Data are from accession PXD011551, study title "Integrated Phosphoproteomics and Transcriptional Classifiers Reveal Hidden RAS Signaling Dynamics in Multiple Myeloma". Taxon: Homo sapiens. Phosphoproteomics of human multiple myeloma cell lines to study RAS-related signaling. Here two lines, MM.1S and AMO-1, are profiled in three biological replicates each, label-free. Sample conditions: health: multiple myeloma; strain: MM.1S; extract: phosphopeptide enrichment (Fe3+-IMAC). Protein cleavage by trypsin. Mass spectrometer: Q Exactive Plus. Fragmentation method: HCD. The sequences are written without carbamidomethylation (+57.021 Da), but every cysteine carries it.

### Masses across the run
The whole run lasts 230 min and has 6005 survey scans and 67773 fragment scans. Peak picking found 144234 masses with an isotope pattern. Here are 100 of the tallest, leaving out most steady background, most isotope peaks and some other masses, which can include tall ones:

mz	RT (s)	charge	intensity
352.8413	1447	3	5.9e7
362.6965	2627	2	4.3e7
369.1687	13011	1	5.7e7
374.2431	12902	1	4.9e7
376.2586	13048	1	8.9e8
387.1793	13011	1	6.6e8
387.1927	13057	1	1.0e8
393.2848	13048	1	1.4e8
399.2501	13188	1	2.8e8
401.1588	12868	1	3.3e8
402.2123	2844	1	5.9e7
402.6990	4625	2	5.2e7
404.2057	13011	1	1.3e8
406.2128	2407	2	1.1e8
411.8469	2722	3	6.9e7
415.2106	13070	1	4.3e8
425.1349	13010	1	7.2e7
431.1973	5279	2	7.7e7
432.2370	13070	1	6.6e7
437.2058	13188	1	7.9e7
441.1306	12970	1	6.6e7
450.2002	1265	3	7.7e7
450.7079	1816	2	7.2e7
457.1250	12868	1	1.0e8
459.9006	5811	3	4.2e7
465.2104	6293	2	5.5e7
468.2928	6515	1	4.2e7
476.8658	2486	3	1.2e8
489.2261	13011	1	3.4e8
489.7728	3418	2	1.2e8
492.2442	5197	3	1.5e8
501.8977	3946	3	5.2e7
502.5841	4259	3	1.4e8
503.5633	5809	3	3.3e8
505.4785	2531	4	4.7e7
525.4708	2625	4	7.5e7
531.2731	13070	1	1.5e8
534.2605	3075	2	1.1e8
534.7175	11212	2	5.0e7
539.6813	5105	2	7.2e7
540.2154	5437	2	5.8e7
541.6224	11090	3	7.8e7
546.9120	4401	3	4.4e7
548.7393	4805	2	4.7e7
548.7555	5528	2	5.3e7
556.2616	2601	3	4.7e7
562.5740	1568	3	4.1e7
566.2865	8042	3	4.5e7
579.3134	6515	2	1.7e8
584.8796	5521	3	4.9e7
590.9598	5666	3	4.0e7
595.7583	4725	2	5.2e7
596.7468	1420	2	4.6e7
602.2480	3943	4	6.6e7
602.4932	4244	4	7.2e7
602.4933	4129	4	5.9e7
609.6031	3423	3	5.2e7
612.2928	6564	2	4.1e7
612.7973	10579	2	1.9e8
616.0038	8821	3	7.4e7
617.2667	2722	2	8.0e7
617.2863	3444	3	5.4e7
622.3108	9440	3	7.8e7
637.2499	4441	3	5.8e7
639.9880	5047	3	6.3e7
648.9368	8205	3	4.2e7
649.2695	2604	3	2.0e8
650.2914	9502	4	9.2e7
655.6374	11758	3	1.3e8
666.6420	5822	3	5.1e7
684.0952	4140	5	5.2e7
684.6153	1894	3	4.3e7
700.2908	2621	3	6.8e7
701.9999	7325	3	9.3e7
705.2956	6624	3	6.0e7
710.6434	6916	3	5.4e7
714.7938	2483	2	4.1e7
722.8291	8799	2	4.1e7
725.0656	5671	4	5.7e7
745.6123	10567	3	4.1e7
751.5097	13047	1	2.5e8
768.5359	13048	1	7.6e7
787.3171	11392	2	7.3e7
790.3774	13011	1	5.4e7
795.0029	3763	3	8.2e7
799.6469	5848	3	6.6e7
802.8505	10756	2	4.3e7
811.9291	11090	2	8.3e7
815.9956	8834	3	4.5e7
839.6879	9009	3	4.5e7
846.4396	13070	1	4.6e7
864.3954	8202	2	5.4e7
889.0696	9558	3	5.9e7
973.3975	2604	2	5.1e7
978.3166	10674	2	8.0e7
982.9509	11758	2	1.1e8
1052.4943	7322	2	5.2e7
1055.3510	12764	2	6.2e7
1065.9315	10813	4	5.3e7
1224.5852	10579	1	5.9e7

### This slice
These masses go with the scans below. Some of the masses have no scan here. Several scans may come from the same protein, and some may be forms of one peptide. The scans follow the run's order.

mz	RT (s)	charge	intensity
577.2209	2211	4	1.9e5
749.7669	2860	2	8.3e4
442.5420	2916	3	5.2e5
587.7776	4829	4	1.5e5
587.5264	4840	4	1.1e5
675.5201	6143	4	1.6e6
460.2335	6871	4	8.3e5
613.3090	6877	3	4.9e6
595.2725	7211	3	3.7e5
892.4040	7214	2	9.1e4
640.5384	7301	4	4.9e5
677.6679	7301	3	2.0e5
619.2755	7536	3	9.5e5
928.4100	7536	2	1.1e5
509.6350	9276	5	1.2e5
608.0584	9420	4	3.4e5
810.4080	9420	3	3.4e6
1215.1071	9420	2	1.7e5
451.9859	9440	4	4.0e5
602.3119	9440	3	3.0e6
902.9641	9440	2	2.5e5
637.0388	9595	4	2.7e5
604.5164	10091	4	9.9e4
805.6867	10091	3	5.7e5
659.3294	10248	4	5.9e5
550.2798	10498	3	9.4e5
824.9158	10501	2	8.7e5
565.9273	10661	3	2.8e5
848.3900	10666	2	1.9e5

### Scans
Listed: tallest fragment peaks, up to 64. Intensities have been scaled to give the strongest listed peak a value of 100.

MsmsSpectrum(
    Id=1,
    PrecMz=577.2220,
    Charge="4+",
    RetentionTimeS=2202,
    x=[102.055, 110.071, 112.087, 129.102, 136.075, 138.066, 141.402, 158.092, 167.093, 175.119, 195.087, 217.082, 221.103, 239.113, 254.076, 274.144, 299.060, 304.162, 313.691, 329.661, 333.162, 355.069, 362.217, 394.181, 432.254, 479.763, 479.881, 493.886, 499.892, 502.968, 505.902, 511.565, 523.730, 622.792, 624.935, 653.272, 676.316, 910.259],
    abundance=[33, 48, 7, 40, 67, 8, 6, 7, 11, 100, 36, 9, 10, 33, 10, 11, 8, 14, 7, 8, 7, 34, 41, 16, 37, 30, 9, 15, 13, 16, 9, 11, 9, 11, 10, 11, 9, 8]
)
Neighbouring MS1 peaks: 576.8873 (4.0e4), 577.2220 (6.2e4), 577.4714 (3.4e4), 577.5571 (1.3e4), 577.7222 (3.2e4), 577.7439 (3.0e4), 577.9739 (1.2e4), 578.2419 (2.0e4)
Fragment annotation: 175.119 y1 +R; 304.162 y2 +E; 432.254 y3 +K; 274.144 y4++ +D; 676.316 y5 +E; 239.113 b2 +TH; 158.092 y1-NH3; 329.661 y5-H2O++; 394.181 y6-H2O++; 221.103 b2-H2O; 102.055 imm E; 110.071 imm H; 112.087 imm R-NH3
Top candidate: THELRQGDDS[+79.9663]S[+79.9663]DEEDKER
How sure: leaning
Next best: T[+79.9663]HELRQGDDS[+79.9663]SDEEDKER, doubtful; T[+79.9663]HELRQGDDSS[+79.9663]DEEDKER, doubtful
Protein: Syntaxin-4 (STX4, Q12846)

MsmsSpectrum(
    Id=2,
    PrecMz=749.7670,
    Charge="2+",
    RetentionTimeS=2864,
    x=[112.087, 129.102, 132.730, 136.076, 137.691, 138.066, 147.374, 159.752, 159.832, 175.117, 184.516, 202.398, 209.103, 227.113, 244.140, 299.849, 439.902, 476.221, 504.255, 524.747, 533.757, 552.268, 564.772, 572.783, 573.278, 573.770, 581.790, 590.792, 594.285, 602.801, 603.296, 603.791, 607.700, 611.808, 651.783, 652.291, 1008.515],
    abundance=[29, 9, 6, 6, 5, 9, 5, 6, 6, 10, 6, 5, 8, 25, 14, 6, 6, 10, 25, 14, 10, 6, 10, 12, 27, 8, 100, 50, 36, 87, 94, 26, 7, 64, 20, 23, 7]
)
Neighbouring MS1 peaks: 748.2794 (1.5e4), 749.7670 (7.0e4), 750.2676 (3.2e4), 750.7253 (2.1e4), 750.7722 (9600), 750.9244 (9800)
Fragment annotation: no assignments
Top candidate: no reliable match

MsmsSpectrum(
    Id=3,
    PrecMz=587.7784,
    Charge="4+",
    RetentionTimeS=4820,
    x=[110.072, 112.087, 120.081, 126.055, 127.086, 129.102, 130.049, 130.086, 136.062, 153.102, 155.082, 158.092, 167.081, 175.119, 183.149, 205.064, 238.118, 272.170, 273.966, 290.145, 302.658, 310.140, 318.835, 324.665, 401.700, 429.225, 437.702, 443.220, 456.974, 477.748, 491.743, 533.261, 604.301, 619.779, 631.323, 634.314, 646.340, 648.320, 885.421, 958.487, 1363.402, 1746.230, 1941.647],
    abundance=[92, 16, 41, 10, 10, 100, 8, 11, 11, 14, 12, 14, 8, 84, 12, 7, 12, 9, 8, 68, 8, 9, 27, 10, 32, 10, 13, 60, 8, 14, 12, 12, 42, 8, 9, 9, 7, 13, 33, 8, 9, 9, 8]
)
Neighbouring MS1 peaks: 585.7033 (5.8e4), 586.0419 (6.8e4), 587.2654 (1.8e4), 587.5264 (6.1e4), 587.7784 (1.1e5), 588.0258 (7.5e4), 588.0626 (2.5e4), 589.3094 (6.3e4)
Fragment annotation: 175.119 y1 +R; 290.145 y2 +D; 533.261 y4 +KD; 604.301 y5 +A; 302.658 y5++; 958.487 y9; 634.314 y12++ +PPD; 648.320 b6; 324.665 b6++; 401.700 b8++ +PG; 158.092 y1-NH3; 885.421 b9-H3PO4; 443.220 b9-H3PO4++; 491.743 b10-H3PO4++; 127.086 internal GP-CO; 155.082 internal GP; 310.140 internal PPD; 110.072 imm H; 112.087 imm R-NH3
Top candidate: HERPAGPGT[+79.9663]PPPDSGPLAKDDR picked at isotope +1
How sure: fairly confident
Protein: eIF-2-alpha kinase GCN2 (EIF2AK4, Q9P2K8)

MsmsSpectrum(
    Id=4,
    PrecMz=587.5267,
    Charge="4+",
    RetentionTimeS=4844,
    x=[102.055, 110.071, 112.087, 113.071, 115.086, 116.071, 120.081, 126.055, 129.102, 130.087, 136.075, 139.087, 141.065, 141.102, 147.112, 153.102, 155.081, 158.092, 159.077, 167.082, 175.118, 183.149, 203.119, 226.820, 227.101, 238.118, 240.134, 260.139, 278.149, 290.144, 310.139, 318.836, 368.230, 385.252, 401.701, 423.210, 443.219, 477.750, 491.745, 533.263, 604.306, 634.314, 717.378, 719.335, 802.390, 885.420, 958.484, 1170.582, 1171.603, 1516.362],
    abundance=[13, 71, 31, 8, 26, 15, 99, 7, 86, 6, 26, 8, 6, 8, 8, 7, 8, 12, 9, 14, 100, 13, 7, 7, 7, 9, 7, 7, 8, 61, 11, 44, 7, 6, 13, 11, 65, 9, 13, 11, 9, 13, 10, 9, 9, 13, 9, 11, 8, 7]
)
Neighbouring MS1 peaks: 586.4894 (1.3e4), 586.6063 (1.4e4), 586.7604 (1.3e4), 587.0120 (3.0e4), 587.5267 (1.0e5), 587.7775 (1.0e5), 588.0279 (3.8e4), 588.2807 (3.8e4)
Fragment annotation: 175.118 y1 +R; 290.144 y2 +D; 533.263 y4 +KD; 604.306 y5 +A; 717.378 y6 +L; 958.484 y9 +SGP; 1170.582 y11 +PD; 634.314 y12++ +P; 423.210 b3 +HER; 802.390 b8; 401.701 b8++; 158.092 y1-NH3; 885.420 b9-H3PO4; 443.219 b9-H3PO4++; 491.745 b10-H3PO4++; 155.081 internal GP; 310.139 internal PPD; 102.055 imm E; 110.071 imm H; 112.087 imm R-NH3
Top candidate: HERPAGPGT[+79.9663]PPPDSGPLAKDDR
How sure: confident
Protein: eIF-2-alpha kinase GCN2 (EIF2AK4, Q9P2K8)

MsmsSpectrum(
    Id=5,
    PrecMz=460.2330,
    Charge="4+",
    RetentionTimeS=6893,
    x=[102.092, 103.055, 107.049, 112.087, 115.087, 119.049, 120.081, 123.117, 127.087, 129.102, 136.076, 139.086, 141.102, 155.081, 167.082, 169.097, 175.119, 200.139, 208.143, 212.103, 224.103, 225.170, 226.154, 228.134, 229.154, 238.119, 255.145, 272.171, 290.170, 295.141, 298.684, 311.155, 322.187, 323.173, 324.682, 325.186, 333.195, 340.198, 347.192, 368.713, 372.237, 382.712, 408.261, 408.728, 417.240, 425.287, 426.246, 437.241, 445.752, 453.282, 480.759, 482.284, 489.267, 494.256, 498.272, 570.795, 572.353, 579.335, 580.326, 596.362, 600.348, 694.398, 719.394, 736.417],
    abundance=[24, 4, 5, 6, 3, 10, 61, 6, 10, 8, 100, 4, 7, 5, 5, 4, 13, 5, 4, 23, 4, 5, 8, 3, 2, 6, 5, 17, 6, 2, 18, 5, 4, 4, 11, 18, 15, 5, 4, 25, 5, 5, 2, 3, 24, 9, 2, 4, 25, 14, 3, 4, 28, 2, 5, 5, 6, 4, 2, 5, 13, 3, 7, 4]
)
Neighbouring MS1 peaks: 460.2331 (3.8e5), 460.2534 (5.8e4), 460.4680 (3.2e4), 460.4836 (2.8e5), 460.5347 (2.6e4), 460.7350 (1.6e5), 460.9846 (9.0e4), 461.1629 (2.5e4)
Fragment annotation: 175.119 y1 +R; 272.171 y2 +P; 596.362 y5 +PAR; 298.684 y5++; 311.155 y8+++ +PAS[+79.9663]; 226.154 b2 +KP; 340.198 b3 +N; 453.282 b4 +I; 600.348 b5 +F; 255.145 y2-NH3; 482.284 y4-NH3; 579.335 y5-NH3; 290.170 y5-NH3++; 333.195 y6-H3PO4++; 736.417 y7-H3PO4; 368.713 y7-H3PO4++; 417.240 y8-H3PO4++; 445.752 y9-H3PO4++; 489.267 y10-H3PO4++; 570.795 y11-H3PO4++; 208.143 b2-H2O; 322.187 b3-H2O; 323.173 b3-NH3; 425.287 a4; 572.353 a5; 127.087 internal GP-CO; 141.102 internal PA-CO; 155.081 internal GP; 169.097 internal PA; 200.139 internal NI-CO; 212.103 internal PN; 228.134 internal NI; 325.186 internal PNI; 112.087 imm R-NH3; 120.081 imm F; 136.076 imm Y
Top candidate: KPNIFYSGPAS[+79.9663]PARPR
How sure: confident
Protein: ATPase family AAA domain-containing protein 2 (ATAD2, Q6PL18)

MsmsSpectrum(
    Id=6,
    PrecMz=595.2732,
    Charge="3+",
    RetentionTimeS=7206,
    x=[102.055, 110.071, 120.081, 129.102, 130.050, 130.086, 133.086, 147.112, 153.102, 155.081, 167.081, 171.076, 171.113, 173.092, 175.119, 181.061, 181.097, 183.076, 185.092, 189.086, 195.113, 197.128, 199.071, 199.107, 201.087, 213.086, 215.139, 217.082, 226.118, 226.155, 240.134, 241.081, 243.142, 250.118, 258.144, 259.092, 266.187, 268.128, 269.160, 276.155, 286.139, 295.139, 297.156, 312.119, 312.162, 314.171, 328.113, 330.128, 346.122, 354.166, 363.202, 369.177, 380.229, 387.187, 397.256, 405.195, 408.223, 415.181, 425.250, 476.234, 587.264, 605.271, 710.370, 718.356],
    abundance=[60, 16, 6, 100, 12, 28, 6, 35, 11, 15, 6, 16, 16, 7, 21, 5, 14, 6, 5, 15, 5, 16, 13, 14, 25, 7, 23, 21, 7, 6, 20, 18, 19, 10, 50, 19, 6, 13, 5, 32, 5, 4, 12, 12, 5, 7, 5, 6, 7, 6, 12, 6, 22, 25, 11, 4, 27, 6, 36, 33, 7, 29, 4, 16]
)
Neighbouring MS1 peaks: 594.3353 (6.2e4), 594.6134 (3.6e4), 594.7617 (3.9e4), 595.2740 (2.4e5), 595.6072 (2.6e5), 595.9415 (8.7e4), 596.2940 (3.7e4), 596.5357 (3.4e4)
Fragment annotation: 147.112 y1 +K; 276.155 y2 +E; 405.195 y3 +E; 476.234 y4 +A; 605.271 y5 +E; 718.356 y6 +I; 243.142 b2 +KN; 129.102 y1-H2O; 130.086 y1-NH3; 258.144 y2-H2O; 387.187 y3-H2O; 587.264 y5-H2O; 226.118 b2-NH3; 312.162 b3-H3PO4; 425.250 b4-H3PO4; 710.370 b7-H3PO4; 268.128 internal PTS-H2O; 286.139 internal PTS; 312.119 internal EAE-H2O; 314.171 internal IEA; 328.113 internal SEE-H2O; 330.128 internal EAE; 346.122 internal SEE; 415.181 internal PTSE; 102.055 imm E
Top candidate: KNS[+79.9663]IPTSEEIEAEEK
How sure: leaning
Next best: KNSIPTS[+79.9663]EEIEAEEK, doubtful; KNSIPT[+79.9663]SEEIEAEEK, doubtful
Protein: Homeobox protein BarH-like 2 (BARX2, Q9UMQ3)

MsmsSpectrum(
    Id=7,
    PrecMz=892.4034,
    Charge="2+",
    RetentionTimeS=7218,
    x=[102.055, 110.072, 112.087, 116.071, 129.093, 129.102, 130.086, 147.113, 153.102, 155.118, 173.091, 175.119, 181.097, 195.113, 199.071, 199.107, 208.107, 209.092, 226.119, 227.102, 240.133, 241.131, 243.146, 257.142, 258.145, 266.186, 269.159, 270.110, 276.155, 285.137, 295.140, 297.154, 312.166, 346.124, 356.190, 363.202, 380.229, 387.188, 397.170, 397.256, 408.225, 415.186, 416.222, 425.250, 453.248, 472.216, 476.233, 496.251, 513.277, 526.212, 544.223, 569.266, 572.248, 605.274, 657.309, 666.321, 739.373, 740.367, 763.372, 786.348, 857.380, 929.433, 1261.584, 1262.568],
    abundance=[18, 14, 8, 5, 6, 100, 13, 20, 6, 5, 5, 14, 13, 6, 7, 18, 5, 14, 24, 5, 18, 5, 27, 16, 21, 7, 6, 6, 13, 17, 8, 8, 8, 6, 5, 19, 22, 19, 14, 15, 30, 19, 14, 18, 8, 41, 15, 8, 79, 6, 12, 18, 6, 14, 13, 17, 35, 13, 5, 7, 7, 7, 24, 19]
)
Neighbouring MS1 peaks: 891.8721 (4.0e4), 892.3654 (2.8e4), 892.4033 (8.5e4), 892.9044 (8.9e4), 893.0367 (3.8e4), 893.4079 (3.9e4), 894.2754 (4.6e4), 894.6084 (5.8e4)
Fragment annotation: 147.113 y1 +K; 276.155 y2 +E; 476.233 y4 +AE; 605.274 y5 +E; 1261.584 y11; 243.146 b2 +KN; 129.102 y1-H2O; 130.086 y1-NH3; 258.145 y2-H2O; 387.188 y3-H2O; 226.119 b2-NH3; 312.166 b3-H3PO4; 425.250 b4-H3PO4; 346.124 internal SEE; 544.223 internal PTSEE; 657.309 internal PTSEEI; 102.055 imm E
Top candidate: KNS[+79.9663]IPTSEEIEAEEK
How sure: confident
Protein: Homeobox protein BarH-like 2 (BARX2, Q9UMQ3)

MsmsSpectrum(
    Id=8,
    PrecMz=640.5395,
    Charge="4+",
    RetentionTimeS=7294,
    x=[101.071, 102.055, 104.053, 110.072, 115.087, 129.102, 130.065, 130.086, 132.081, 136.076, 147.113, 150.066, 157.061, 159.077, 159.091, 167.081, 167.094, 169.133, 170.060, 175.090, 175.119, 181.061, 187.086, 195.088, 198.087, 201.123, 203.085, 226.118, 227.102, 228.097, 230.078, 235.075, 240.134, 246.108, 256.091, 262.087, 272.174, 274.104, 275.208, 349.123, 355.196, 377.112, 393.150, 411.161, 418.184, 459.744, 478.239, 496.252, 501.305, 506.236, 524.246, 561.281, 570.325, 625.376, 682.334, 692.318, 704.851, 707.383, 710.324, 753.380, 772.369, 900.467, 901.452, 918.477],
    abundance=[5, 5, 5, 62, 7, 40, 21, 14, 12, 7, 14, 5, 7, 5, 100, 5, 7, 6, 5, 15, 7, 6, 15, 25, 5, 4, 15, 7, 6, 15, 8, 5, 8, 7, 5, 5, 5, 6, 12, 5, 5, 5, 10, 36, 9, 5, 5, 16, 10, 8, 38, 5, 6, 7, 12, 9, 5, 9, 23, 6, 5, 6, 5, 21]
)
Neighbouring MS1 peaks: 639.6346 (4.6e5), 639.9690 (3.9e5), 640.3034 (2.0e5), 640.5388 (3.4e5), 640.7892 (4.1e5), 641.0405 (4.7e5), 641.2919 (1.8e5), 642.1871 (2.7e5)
Fragment annotation: 147.113 y1 +K; 275.208 y2 +K; 501.305 y4 +PE; 195.088 b2 +HG; 411.161 b4 +TD; 524.246 b5 +L; 710.324 b6 +W; 129.102 y1-H2O; 130.086 y1-NH3; 570.325 y5-H3PO4; 707.383 y6-H3PO4; 918.477 y8-H3PO4; 459.744 y8-H3PO4++; 393.150 b4-H2O; 506.236 b5-H2O; 692.318 b6-H2O; 167.094 a2; 496.252 a5; 682.334 a6; 159.077 internal GT; 227.102 internal PE; 228.097 internal SSA-H2O; 230.078 internal DN; 235.075 internal M[+15.9949]S; 246.108 internal SSA; 256.091 internal GTD-H2O; 262.087 internal NM[+15.9949]; 274.104 internal GTD; 355.196 internal PEK; 377.112 internal DNM[+15.9949]; 102.055 imm E; 104.053 imm M; 110.072 imm H; 159.091 imm W
Top candidate: HGTDLWIDNM[+15.9949]SSAVPNHS[+79.9663]PEKK
How sure: fairly confident
Protein: ADP-ribosylation factor GTPase-activating protein 2 (ARFGAP2, Q8N6H7)

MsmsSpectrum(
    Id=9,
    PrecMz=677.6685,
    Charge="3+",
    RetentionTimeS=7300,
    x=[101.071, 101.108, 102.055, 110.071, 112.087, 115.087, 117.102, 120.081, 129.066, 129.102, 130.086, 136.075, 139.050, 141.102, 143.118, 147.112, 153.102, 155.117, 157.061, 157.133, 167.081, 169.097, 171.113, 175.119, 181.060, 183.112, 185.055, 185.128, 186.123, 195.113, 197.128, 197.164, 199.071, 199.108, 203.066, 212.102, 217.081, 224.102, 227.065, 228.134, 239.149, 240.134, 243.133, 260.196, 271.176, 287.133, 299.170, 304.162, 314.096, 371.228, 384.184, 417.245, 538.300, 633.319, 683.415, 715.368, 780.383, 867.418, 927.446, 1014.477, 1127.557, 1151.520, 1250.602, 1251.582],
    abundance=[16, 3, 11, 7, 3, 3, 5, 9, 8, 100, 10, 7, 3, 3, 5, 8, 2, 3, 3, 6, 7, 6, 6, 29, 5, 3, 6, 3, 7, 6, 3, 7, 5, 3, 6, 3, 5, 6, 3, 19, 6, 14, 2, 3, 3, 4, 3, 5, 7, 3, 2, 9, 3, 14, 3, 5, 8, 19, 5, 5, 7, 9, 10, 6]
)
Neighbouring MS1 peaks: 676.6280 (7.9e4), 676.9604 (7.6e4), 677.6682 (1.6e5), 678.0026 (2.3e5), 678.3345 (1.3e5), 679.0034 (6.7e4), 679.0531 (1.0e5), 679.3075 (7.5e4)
Fragment annotation: 175.119 y1 +R; 304.162 y2 +E; 417.245 y3 +I; 633.319 y5 +SE; 780.383 y6 +F; 867.418 y7 +S; 186.123 b2 +KG; 683.415 b7; 287.133 y2-NH3; 1151.520 y10-H3PO4; 1250.602 y11-H3PO4; 169.097 b2-NH3; 141.102 b3-H2O++; 538.300 b6-NH3; 101.108 a1; 228.134 internal GLG; 299.170 internal GLGA; 101.071 imm Q; 102.055 imm E; 112.087 imm R-NH3; 120.081 imm F
Top candidate: KGLGAQKVS[+79.9663]SQSFSEIER
How sure: tentative
Next best: KGLGAQKVSS[+79.9663]QSFSEIER, tentative
Protein: ADP-ribosylation factor GTPase-activating protein 2 (ARFGAP2, Q8N6H7)

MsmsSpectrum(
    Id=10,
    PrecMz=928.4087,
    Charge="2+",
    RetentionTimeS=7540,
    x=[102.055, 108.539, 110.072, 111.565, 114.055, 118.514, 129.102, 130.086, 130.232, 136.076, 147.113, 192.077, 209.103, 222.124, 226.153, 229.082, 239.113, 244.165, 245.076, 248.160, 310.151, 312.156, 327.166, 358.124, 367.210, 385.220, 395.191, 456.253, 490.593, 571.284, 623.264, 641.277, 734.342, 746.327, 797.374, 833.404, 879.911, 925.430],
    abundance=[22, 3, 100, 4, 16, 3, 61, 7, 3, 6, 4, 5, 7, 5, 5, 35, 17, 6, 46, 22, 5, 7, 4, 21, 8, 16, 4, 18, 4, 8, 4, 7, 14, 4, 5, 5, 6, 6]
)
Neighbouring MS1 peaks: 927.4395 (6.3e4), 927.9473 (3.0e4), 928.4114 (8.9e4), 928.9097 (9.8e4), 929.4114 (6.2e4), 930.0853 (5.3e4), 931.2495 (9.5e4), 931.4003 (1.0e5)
Fragment annotation: 147.113 y1 +K; 248.160 y2 +T; 385.220 y3 +H; 456.253 y4 +A; 571.284 y5 +D; 734.342 y6 +Y; 833.404 y7 +V; 114.055 b1 +[+42.0106]-A; 229.082 b2 +D; 358.124 b3 +E; 129.102 y1-H2O; 130.086 y1-NH3; 367.210 y3-H2O; 797.374 b7-H3PO4; 925.430 b8-H3PO4; 209.103 internal AH; 239.113 internal HT; 245.076 internal DE; 310.151 internal AHT; 102.055 imm E; 110.072 imm H; 136.076 imm Y
Top candidate: [+42.0106]-ADELS[+79.9663]EKQVYDAHTK
How sure: confident
Protein: Caveolin-1 (CAV1, Q03135)

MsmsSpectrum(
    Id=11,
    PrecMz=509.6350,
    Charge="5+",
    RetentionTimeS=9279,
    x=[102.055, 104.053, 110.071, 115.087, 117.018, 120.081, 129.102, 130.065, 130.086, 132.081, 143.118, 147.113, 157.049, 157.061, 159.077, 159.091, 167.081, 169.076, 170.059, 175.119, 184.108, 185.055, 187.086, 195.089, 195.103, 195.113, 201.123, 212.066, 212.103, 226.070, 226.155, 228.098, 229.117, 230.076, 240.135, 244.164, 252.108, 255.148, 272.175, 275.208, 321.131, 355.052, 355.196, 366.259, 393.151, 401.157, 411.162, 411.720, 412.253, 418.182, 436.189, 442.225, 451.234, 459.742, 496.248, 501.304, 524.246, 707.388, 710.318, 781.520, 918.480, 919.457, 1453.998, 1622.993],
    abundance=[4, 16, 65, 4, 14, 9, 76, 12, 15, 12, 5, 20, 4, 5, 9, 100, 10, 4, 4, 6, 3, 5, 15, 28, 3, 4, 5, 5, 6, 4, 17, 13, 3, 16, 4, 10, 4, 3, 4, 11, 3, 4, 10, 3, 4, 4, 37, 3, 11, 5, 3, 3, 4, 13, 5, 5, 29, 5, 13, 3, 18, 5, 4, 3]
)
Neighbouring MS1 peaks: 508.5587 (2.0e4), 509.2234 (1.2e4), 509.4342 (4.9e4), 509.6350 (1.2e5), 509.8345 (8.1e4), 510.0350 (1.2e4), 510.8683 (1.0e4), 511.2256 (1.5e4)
Fragment annotation: 147.113 y1 +K; 275.208 y2 +K; 501.304 y4 +PE; 195.089 b2 +HG; 411.162 b4 +TD; 524.246 b5 +L; 129.102 y1-H2O; 130.086 y1-NH3; 707.388 y6-H3PO4; 918.480 y8-H3PO4; 459.742 y8-H3PO4++; 393.151 b4-H2O; 496.248 a5; 159.077 internal GT; 184.108 internal PN-CO; 201.123 internal DL-CO; 212.103 internal PN; 229.117 internal DL; 230.076 internal DN; 252.108 internal NH; 355.196 internal PEK; 102.055 imm E; 104.053 imm M; 110.071 imm H; 159.091 imm W
Top candidate: HGTDLWIDNMSSAVPNHS[+79.9663]PEKK picked at isotope +1
How sure: fairly confident
Protein: ADP-ribosylation factor GTPase-activating protein 2 (ARFGAP2, Q8N6H7)

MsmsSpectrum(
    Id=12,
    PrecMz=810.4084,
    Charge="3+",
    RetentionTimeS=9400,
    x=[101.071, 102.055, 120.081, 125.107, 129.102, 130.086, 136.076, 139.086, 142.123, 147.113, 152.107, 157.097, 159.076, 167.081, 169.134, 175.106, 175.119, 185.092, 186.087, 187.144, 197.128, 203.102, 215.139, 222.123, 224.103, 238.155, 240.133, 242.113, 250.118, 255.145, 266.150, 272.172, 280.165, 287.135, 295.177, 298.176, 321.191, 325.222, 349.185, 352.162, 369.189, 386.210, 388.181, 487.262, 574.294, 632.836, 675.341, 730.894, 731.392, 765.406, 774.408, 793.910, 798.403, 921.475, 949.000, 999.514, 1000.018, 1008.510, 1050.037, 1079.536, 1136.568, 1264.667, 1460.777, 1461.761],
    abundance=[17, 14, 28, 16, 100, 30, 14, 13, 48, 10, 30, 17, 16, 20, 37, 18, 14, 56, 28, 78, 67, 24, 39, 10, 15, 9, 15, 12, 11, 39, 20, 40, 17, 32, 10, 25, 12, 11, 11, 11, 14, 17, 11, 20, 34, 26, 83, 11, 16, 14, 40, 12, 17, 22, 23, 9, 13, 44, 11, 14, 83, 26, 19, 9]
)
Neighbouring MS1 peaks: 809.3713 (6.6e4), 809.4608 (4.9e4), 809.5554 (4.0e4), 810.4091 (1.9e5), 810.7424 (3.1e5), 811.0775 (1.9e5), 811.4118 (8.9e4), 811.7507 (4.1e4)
Fragment annotation: 175.119 y1 +R; 272.172 y2 +P; 386.210 y3 +N; 487.262 y4 +T; 574.294 y5 +S; 675.341 y6 +T; 774.408 y7 +V; 921.475 y8 +F; 1008.510 y9 +S; 1136.568 y11 +GA; 1264.667 y12 +K; 632.836 y12++; 1460.777 y14 +PV; 730.894 y14++; 215.139 b2 +LT; 255.145 y2-NH3; 369.189 y3-NH3; 765.406 y15-H3PO4++; 197.128 b2-H2O; 298.176 b3-H2O; 187.144 a2; 159.076 internal TG; 175.106 internal TT-CO; 185.092 internal TT-H2O; 186.087 internal GQ; 203.102 internal TT; 287.135 internal TGQ; 325.222 internal PVK; 388.181 internal TTGQ; 101.071 imm Q; 120.081 imm F; 731.392 y14++ 13C
Top candidate: LTTTGQVTS[+79.9663]PVKGASFVTSTNPR
How sure: confident
Protein: DNA ligase 3 (LIG3, P49916)

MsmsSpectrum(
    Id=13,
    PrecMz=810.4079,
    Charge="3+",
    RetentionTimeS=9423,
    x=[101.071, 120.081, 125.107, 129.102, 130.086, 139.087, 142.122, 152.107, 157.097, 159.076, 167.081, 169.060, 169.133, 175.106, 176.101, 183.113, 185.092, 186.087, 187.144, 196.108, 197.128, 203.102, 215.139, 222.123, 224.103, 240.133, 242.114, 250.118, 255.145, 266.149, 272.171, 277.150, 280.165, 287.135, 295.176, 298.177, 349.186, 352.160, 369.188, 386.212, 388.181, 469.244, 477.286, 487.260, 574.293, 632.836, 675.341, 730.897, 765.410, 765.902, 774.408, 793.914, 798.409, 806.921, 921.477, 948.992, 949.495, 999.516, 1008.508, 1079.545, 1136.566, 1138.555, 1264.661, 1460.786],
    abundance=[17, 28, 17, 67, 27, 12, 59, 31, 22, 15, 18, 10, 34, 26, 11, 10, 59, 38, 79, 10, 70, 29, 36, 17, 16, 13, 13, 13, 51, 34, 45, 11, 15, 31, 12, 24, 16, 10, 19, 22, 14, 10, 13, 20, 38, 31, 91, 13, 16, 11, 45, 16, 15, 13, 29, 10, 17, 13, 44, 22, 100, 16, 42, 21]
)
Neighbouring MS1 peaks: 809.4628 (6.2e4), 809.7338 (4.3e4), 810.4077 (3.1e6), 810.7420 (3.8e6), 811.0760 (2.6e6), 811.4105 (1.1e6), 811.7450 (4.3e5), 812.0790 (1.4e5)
The same precursor as scan 12 and at about the same time. Recurring here: scan 12's y7, y8, y9, y11, y12, y12++, y14 and y14++.
Fragment annotation: 272.171 y2 +PR; 386.212 y3 +N; 487.260 y4 +T; 574.293 y5 +S; 675.341 y6 +T; 774.408 y7 +V; 921.477 y8 +F; 1008.508 y9 +S; 1079.545 y10 +A; 1136.566 y11 +G; 1264.661 y12 +K; 632.836 y12++; 1460.786 y14 +PV; 730.897 y14++; 215.139 b2 +LT; 255.145 y2-NH3; 369.188 y3-NH3; 765.410 y15-H3PO4++; 197.128 b2-H2O; 298.177 b3-H2O; 187.144 a2; 159.076 internal TG; 175.106 internal TT-CO; 185.092 internal TT-H2O; 186.087 internal GQ; 203.102 internal TT; 287.135 internal TGQ; 388.181 internal TTGQ; 101.071 imm Q; 120.081 imm F
Top candidate: LTTTGQVTS[+79.9663]PVKGASFVTSTNPR
How sure: fairly confident
Protein: DNA ligase 3 (LIG3, P49916)

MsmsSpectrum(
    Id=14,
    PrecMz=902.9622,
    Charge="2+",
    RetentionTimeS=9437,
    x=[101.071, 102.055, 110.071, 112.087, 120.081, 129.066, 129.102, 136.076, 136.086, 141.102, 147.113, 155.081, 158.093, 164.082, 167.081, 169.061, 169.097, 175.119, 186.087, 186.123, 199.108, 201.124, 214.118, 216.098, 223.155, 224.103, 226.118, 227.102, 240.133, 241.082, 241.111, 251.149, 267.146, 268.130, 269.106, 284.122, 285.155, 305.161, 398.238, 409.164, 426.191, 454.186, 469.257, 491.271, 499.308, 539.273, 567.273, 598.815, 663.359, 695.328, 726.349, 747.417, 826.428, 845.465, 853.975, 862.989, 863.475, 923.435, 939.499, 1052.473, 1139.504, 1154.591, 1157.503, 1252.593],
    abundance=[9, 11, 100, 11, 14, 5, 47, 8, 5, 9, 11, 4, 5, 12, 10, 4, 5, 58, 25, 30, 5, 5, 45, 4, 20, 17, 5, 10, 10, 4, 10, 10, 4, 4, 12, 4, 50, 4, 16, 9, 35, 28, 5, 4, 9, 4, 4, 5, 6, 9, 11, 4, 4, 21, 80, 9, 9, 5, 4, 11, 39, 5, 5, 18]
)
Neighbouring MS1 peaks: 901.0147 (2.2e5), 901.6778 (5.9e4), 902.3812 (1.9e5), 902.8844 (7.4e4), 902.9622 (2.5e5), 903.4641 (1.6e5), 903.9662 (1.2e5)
Fragment annotation: 175.119 y1 +R; 499.308 y4 +PAR; 214.118 b2 +NV; 285.155 b3 +A; 398.238 b4 +L; 158.093 y1-NH3; 491.271 y8-H3PO4++; 598.815 y10-H3PO4++; 747.417 y13-H3PO4++; 267.146 b3-H2O; 268.130 b3-NH3; 186.123 a2; 853.975 p-H3PO4++; 141.102 internal PA-CO; 169.097 internal PA; 201.124 internal LS; 216.098 internal SQ; 101.071 imm Q; 110.071 imm H; 112.087 imm R-NH3; 136.076 imm Y
Top candidate: NVALLSQLYHS[+79.9663]PARR
How sure: fairly confident
Protein: ELAV-like protein 1 (ELAVL1, Q15717)

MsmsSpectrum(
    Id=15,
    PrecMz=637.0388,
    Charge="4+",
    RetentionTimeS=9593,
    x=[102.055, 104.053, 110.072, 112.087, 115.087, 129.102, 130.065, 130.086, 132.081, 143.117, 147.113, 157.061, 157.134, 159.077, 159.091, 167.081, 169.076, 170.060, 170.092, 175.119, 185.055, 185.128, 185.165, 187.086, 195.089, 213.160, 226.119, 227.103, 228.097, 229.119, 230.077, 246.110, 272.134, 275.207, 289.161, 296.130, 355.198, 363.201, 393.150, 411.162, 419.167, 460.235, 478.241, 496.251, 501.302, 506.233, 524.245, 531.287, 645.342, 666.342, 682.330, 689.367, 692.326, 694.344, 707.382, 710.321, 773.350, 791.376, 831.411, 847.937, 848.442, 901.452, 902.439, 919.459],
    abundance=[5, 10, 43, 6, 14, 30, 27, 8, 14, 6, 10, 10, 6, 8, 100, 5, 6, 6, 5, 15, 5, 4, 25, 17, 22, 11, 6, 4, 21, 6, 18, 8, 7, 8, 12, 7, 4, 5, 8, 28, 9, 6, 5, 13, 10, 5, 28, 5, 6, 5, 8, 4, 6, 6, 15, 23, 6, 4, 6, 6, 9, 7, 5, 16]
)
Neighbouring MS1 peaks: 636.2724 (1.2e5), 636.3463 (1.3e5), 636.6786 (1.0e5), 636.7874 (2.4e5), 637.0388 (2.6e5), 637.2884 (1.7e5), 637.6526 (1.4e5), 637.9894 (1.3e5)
Fragment annotation: 147.113 y1 +K; 275.207 y2 +K; 501.302 y4 +PE; 363.201 y6++ +HS; 195.089 b2 +HG; 411.162 b4 +TD; 524.245 b5 +L; 710.321 b6 +W; 129.102 y1-H2O; 130.086 y1-NH3; 707.382 y6-H2O; 919.459 y8-H2O; 460.235 y8-H2O++; 393.150 b4-H2O; 506.233 b5-H2O; 496.251 a5; 682.330 a6; 159.077 internal GT; 227.103 internal PE; 229.119 internal DL; 230.077 internal DN; 355.198 internal PEK; 102.055 imm E; 104.053 imm M; 110.072 imm H; 159.091 imm W
Top candidate: HGTDLWIDNMS[+79.9663]SAVPN[+0.9840]HSPEKK picked at isotope +1
How sure: doubtful
Next best: HGTDLWIDN[+0.9840]MS[+79.9663]SAVPNHSPEKK picked at isotope +1, doubtful; HGTDLWIDNMSS[+79.9663]AVPNHSPEKK picked at isotope +2, doubtful; HGTDLWIDNMS[+79.9663]SAVPNHSPEKK picked at isotope +2, doubtful
Protein: ADP-ribosylation factor GTPase-activating protein 2 (ARFGAP2, Q8N6H7)

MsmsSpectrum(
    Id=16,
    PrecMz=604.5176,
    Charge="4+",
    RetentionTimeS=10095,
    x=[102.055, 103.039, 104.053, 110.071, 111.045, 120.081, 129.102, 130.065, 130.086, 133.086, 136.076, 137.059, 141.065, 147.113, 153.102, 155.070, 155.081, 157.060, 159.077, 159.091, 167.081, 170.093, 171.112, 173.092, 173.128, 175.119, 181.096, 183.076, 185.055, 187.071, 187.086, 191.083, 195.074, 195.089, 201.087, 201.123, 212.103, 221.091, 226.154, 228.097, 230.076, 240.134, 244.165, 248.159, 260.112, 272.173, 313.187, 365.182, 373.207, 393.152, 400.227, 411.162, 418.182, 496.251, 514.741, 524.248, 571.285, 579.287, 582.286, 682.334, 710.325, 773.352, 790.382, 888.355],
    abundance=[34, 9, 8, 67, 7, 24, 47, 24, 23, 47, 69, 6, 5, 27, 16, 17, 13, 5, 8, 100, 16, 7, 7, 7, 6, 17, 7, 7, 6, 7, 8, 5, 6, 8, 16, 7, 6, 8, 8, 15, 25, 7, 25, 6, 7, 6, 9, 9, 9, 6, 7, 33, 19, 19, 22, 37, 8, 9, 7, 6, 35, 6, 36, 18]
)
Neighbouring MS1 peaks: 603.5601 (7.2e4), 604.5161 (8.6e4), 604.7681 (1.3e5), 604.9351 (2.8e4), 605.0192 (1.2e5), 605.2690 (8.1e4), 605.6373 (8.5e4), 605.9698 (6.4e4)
Against scan 8, this peptide measures about 144.09 Da lighter. Shared peaks include that scan's b2, b4, b5, b6 and y1.
Fragment annotation: 147.113 y1 +K; 373.207 y3 +PE; 888.355 y7; 195.089 b2 +HG; 411.162 b4 +TD; 524.248 b5 +L; 710.325 b6 +W; 129.102 y1-H2O; 130.086 y1-NH3; 579.287 y5-H3PO4; 790.382 y7-H3PO4; 393.152 b4-H2O; 496.251 a5; 682.334 a6; 102.055 imm E; 104.053 imm M; 110.071 imm H; 159.091 imm W
Top candidate: HGTDLWIDNMSSAVPNHS[+79.9663]PEK
How sure: fairly confident
Protein: ADP-ribosylation factor GTPase-activating protein 2 (ARFGAP2, Q8N6H7)

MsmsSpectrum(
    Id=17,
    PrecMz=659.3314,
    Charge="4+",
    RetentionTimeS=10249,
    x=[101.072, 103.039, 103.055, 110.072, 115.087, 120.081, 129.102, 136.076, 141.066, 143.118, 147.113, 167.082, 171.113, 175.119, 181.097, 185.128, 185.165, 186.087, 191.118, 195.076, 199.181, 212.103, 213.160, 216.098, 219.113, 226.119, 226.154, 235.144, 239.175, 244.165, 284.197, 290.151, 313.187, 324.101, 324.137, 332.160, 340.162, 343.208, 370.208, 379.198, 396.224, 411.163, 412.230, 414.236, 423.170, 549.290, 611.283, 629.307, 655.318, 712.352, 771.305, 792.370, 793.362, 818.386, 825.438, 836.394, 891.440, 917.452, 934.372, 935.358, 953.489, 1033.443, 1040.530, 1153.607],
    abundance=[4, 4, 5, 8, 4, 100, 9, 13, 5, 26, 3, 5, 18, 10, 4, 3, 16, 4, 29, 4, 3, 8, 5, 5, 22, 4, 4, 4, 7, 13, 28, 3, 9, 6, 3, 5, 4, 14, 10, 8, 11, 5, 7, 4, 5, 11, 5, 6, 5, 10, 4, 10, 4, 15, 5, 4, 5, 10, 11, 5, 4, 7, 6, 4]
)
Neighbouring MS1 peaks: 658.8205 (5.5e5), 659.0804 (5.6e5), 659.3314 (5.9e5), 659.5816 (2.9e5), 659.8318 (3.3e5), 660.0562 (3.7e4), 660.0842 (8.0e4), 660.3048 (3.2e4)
Fragment annotation: 175.119 y1 +R; 343.208 y3 +PA; 324.137 y5++ +HS[+79.9663]; 219.113 b2 +FA; 290.151 b3 +A; 412.230 y4-H3PO4; 549.290 y5-H3PO4; 712.352 y6-H3PO4; 825.438 y7-H3PO4; 953.489 y8-H3PO4; 1040.530 y9-H3PO4; 1153.607 y10-H3PO4; 191.118 a2; 143.118 internal VA-CO; 171.113 internal VA; 185.128 internal AL; 186.087 internal AN; 212.103 internal NP; 216.098 internal SQ; 284.197 internal VAL; 340.162 internal PNQ; 101.072 imm Q; 110.072 imm H; 120.081 imm F; 136.076 imm Y
Top candidate: FAANPNQNKNVALLSQLYHS[+79.9663]PAR picked at isotope +1
How sure: leaning
Protein: ELAV-like protein 1 (ELAVL1, Q15717), if the peptide is right

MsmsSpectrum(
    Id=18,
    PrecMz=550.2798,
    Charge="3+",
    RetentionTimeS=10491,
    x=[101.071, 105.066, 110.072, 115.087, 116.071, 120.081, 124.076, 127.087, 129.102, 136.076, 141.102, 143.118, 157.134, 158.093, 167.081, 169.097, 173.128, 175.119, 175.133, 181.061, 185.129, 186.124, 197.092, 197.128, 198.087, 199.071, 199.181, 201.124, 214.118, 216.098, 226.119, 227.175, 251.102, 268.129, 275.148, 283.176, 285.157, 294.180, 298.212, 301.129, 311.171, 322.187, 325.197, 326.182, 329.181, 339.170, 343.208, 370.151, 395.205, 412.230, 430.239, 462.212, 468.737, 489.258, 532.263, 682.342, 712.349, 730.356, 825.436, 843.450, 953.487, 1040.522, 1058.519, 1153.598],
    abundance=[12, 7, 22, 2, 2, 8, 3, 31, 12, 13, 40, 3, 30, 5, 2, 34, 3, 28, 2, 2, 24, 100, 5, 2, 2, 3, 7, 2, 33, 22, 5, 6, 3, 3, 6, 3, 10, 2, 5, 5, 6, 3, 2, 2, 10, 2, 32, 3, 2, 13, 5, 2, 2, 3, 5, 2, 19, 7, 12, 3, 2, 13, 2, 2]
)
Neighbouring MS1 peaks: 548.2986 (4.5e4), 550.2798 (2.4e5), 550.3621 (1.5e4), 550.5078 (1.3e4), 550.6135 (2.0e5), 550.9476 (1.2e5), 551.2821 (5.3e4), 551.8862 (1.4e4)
Compared with scan 14, the neutral mass is about 156.09 Da lighter. The peaks in common include that scan's b2, b3 and y1. Moved by the same mass: scan 14's y4 to 343.208 (y3 here).
Fragment annotation: 175.119 y1 +R; 343.208 y3 +PA; 462.212 y7++; 214.118 b2 +NV; 285.157 b3 +A; 158.093 y1-NH3; 325.197 y3-H2O; 326.182 y3-NH3; 412.230 y4-H3PO4; 275.148 y5-H3PO4++; 712.349 y6-H3PO4; 825.436 y7-H3PO4; 953.487 y8-H3PO4; 1040.522 y9-H3PO4; 197.092 b2-NH3; 268.129 b3-NH3; 186.124 a2; 141.102 internal PA-CO; 157.134 internal AL-CO; 169.097 internal PA; 173.128 internal LS-CO; 185.129 internal AL; 198.087 internal SQ-H2O; 199.181 internal LL-CO; 201.124 internal LS; 216.098 internal SQ; 227.175 internal LL; 298.212 internal ALL; 301.129 internal YH; 311.171 internal LSQ-H2O; 329.181 internal LSQ; 101.071 imm Q; 110.072 imm H; 136.076 imm Y
Top candidate: NVALLSQLYHS[+79.9663]PAR
How sure: confident
Protein: ELAV-like protein 1 (ELAVL1, Q15717)

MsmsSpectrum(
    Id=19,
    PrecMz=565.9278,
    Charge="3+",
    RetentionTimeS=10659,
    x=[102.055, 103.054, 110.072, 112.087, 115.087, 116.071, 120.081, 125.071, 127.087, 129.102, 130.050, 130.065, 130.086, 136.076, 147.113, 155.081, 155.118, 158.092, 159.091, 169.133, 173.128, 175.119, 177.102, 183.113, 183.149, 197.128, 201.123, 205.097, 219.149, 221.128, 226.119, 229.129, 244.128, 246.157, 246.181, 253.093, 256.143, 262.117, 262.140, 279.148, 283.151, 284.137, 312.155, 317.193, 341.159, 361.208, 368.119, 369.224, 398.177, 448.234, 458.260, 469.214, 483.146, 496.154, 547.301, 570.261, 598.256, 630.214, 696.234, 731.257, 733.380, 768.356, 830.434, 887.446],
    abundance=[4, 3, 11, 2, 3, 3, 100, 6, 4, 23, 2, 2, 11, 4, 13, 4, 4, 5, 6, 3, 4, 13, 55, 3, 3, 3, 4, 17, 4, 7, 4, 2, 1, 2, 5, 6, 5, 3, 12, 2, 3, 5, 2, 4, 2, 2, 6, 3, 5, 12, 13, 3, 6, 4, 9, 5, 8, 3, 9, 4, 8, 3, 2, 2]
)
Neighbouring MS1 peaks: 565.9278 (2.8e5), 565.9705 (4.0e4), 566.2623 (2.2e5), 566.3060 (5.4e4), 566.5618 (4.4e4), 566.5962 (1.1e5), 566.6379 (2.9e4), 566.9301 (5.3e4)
Fragment annotation: 175.119 y1 +R; 246.157 y2 +A; 317.193 y3 +A; 448.234 y4 +M; 547.301 y5 +V; 733.380 y6 +W; 830.434 y7 +P; 887.446 y8 +G; 496.154 b4; 696.234 b6 +AE; 158.092 y1-NH3; 229.129 y2-NH3; 283.151 b3-H3PO4; 398.177 b4-H3PO4; 469.214 b5-H3PO4; 598.256 b6-H3PO4; 768.356 b8-H3PO4; 341.159 internal GPW; 102.055 imm E; 112.087 imm R-NH3; 159.091 imm W
Top candidate: RGS[+79.9663]DAELGPWVMAAR
How sure: confident
Protein: Zinc finger protein 394 (ZNF394, Q53GI3)

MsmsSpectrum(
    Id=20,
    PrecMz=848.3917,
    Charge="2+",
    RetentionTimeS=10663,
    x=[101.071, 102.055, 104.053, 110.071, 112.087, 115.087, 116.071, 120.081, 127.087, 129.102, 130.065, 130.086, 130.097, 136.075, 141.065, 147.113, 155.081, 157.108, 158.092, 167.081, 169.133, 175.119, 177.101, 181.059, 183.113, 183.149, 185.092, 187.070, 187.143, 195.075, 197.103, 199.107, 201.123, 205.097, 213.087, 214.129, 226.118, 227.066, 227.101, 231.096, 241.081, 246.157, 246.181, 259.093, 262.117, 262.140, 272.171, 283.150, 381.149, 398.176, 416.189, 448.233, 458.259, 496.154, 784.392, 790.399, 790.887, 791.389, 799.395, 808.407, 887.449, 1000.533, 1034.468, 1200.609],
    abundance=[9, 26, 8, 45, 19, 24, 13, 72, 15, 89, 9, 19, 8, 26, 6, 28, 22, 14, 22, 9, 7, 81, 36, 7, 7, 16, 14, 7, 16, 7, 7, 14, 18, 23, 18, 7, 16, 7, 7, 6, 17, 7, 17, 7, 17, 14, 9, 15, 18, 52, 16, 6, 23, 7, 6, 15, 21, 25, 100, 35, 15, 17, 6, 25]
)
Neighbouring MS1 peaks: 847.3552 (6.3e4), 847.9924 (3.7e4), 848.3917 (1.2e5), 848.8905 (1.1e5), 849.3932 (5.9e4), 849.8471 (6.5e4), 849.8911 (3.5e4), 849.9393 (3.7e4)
The same neutral mass as scan 19, in a different charge state and at about the same time. Recurring here: scan 19's b4, y1, y2, y4 and y8.
Fragment annotation: 175.119 y1 +R; 246.157 y2 +A; 448.233 y4 +MA; 887.449 y8; 1000.533 y9 +L; 1200.609 y11 +AE; 214.129 b2 +RG; 496.154 b4 +S[+79.9663]D; 157.108 y1-H2O; 158.092 y1-NH3; 197.103 b2-NH3; 283.150 b3-H3PO4; 398.176 b4-H3PO4; 799.395 p-H3PO4++; 102.055 imm E; 104.053 imm M; 112.087 imm R-NH3
Top candidate: RGS[+79.9663]DAELGPWVMAAR
How sure: confident
Protein: Zinc finger protein 394 (ZNF394, Q53GI3)

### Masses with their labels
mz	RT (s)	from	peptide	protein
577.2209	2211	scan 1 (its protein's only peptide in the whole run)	THELRQGDDS[+79.9663]S[+79.9663]DEEDKER (site uncertain)	STX4 (rests on one peptide)
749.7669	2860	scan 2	unlabelled	-
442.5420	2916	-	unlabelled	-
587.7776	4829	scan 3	HERPAGPGT[+79.9663]PPPDSGPLAKDDR picked at isotope +1	EIF2AK4
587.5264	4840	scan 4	HERPAGPGT[+79.9663]PPPDSGPLAKDDR	EIF2AK4
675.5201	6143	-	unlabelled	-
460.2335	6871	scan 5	KPNIFYSGPAS[+79.9663]PARPR	ATAD2
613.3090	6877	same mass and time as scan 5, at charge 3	KPNIFYSGPAS[+79.9663]PARPR	ATAD2
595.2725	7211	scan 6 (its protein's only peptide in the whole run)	KNS[+79.9663]IPTSEEIEAEEK (site uncertain)	BARX2 (rests on one peptide)
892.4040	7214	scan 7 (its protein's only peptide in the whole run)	KNS[+79.9663]IPTSEEIEAEEK	BARX2 (rests on one peptide)
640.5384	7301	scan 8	HGTDLWIDNM[+15.9949]SSAVPNHS[+79.9663]PEKK	ARFGAP2
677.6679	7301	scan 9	KGLGAQKVS[+79.9663]SQSFSEIER (site uncertain)	ARFGAP2
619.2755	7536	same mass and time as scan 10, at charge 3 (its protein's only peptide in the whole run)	[+42.0106]-ADELS[+79.9663]EKQVYDAHTK	CAV1 (rests on one peptide)
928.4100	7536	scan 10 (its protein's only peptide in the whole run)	[+42.0106]-ADELS[+79.9663]EKQVYDAHTK	CAV1 (rests on one peptide)
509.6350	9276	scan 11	HGTDLWIDNMSSAVPNHS[+79.9663]PEKK picked at isotope +1	ARFGAP2
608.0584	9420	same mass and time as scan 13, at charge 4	LTTTGQVTS[+79.9663]PVKGASFVTSTNPR	LIG3
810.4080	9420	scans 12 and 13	LTTTGQVTS[+79.9663]PVKGASFVTSTNPR	LIG3
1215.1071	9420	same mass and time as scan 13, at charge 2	LTTTGQVTS[+79.9663]PVKGASFVTSTNPR	LIG3
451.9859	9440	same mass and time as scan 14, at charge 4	NVALLSQLYHS[+79.9663]PARR	ELAVL1
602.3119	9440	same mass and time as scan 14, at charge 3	NVALLSQLYHS[+79.9663]PARR	ELAVL1
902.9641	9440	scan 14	NVALLSQLYHS[+79.9663]PARR	ELAVL1
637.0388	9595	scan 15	HGTDLWIDNMS[+79.9663]SAVPN[+0.9840]HSPEKK picked at isotope +1 (modification uncertain)	ARFGAP2
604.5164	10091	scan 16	HGTDLWIDNMSSAVPNHS[+79.9663]PEK	ARFGAP2
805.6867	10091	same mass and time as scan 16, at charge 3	HGTDLWIDNMSSAVPNHS[+79.9663]PEK	ARFGAP2
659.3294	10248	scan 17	FAANPNQNKNVALLSQLYHS[+79.9663]PAR picked at isotope +1 (uncertain)	ELAVL1, if the peptide is right
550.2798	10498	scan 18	NVALLSQLYHS[+79.9663]PAR	ELAVL1
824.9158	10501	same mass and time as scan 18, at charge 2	NVALLSQLYHS[+79.9663]PAR	ELAVL1
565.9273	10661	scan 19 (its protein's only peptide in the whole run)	RGS[+79.9663]DAELGPWVMAAR	ZNF394 (rests on one peptide)
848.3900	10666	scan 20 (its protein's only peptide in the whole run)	RGS[+79.9663]DAELGPWVMAAR	ZNF394 (rests on one peptide)

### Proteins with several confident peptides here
- Scans 8, 9, 11, 15 and 16: 3 peptides of ADP-ribosylation factor GTPase-activating protein 2 (ARFGAP2, Q8N6H7). These scans cover residues 129-150 and 229-246 of its 521 residues.
- Scans 14 and 18: 2 peptides of ELAV-like protein 1 (ELAVL1, Q15717). These scans cover residues 192-206 of its 326 residues. Scan 17 may belong here too.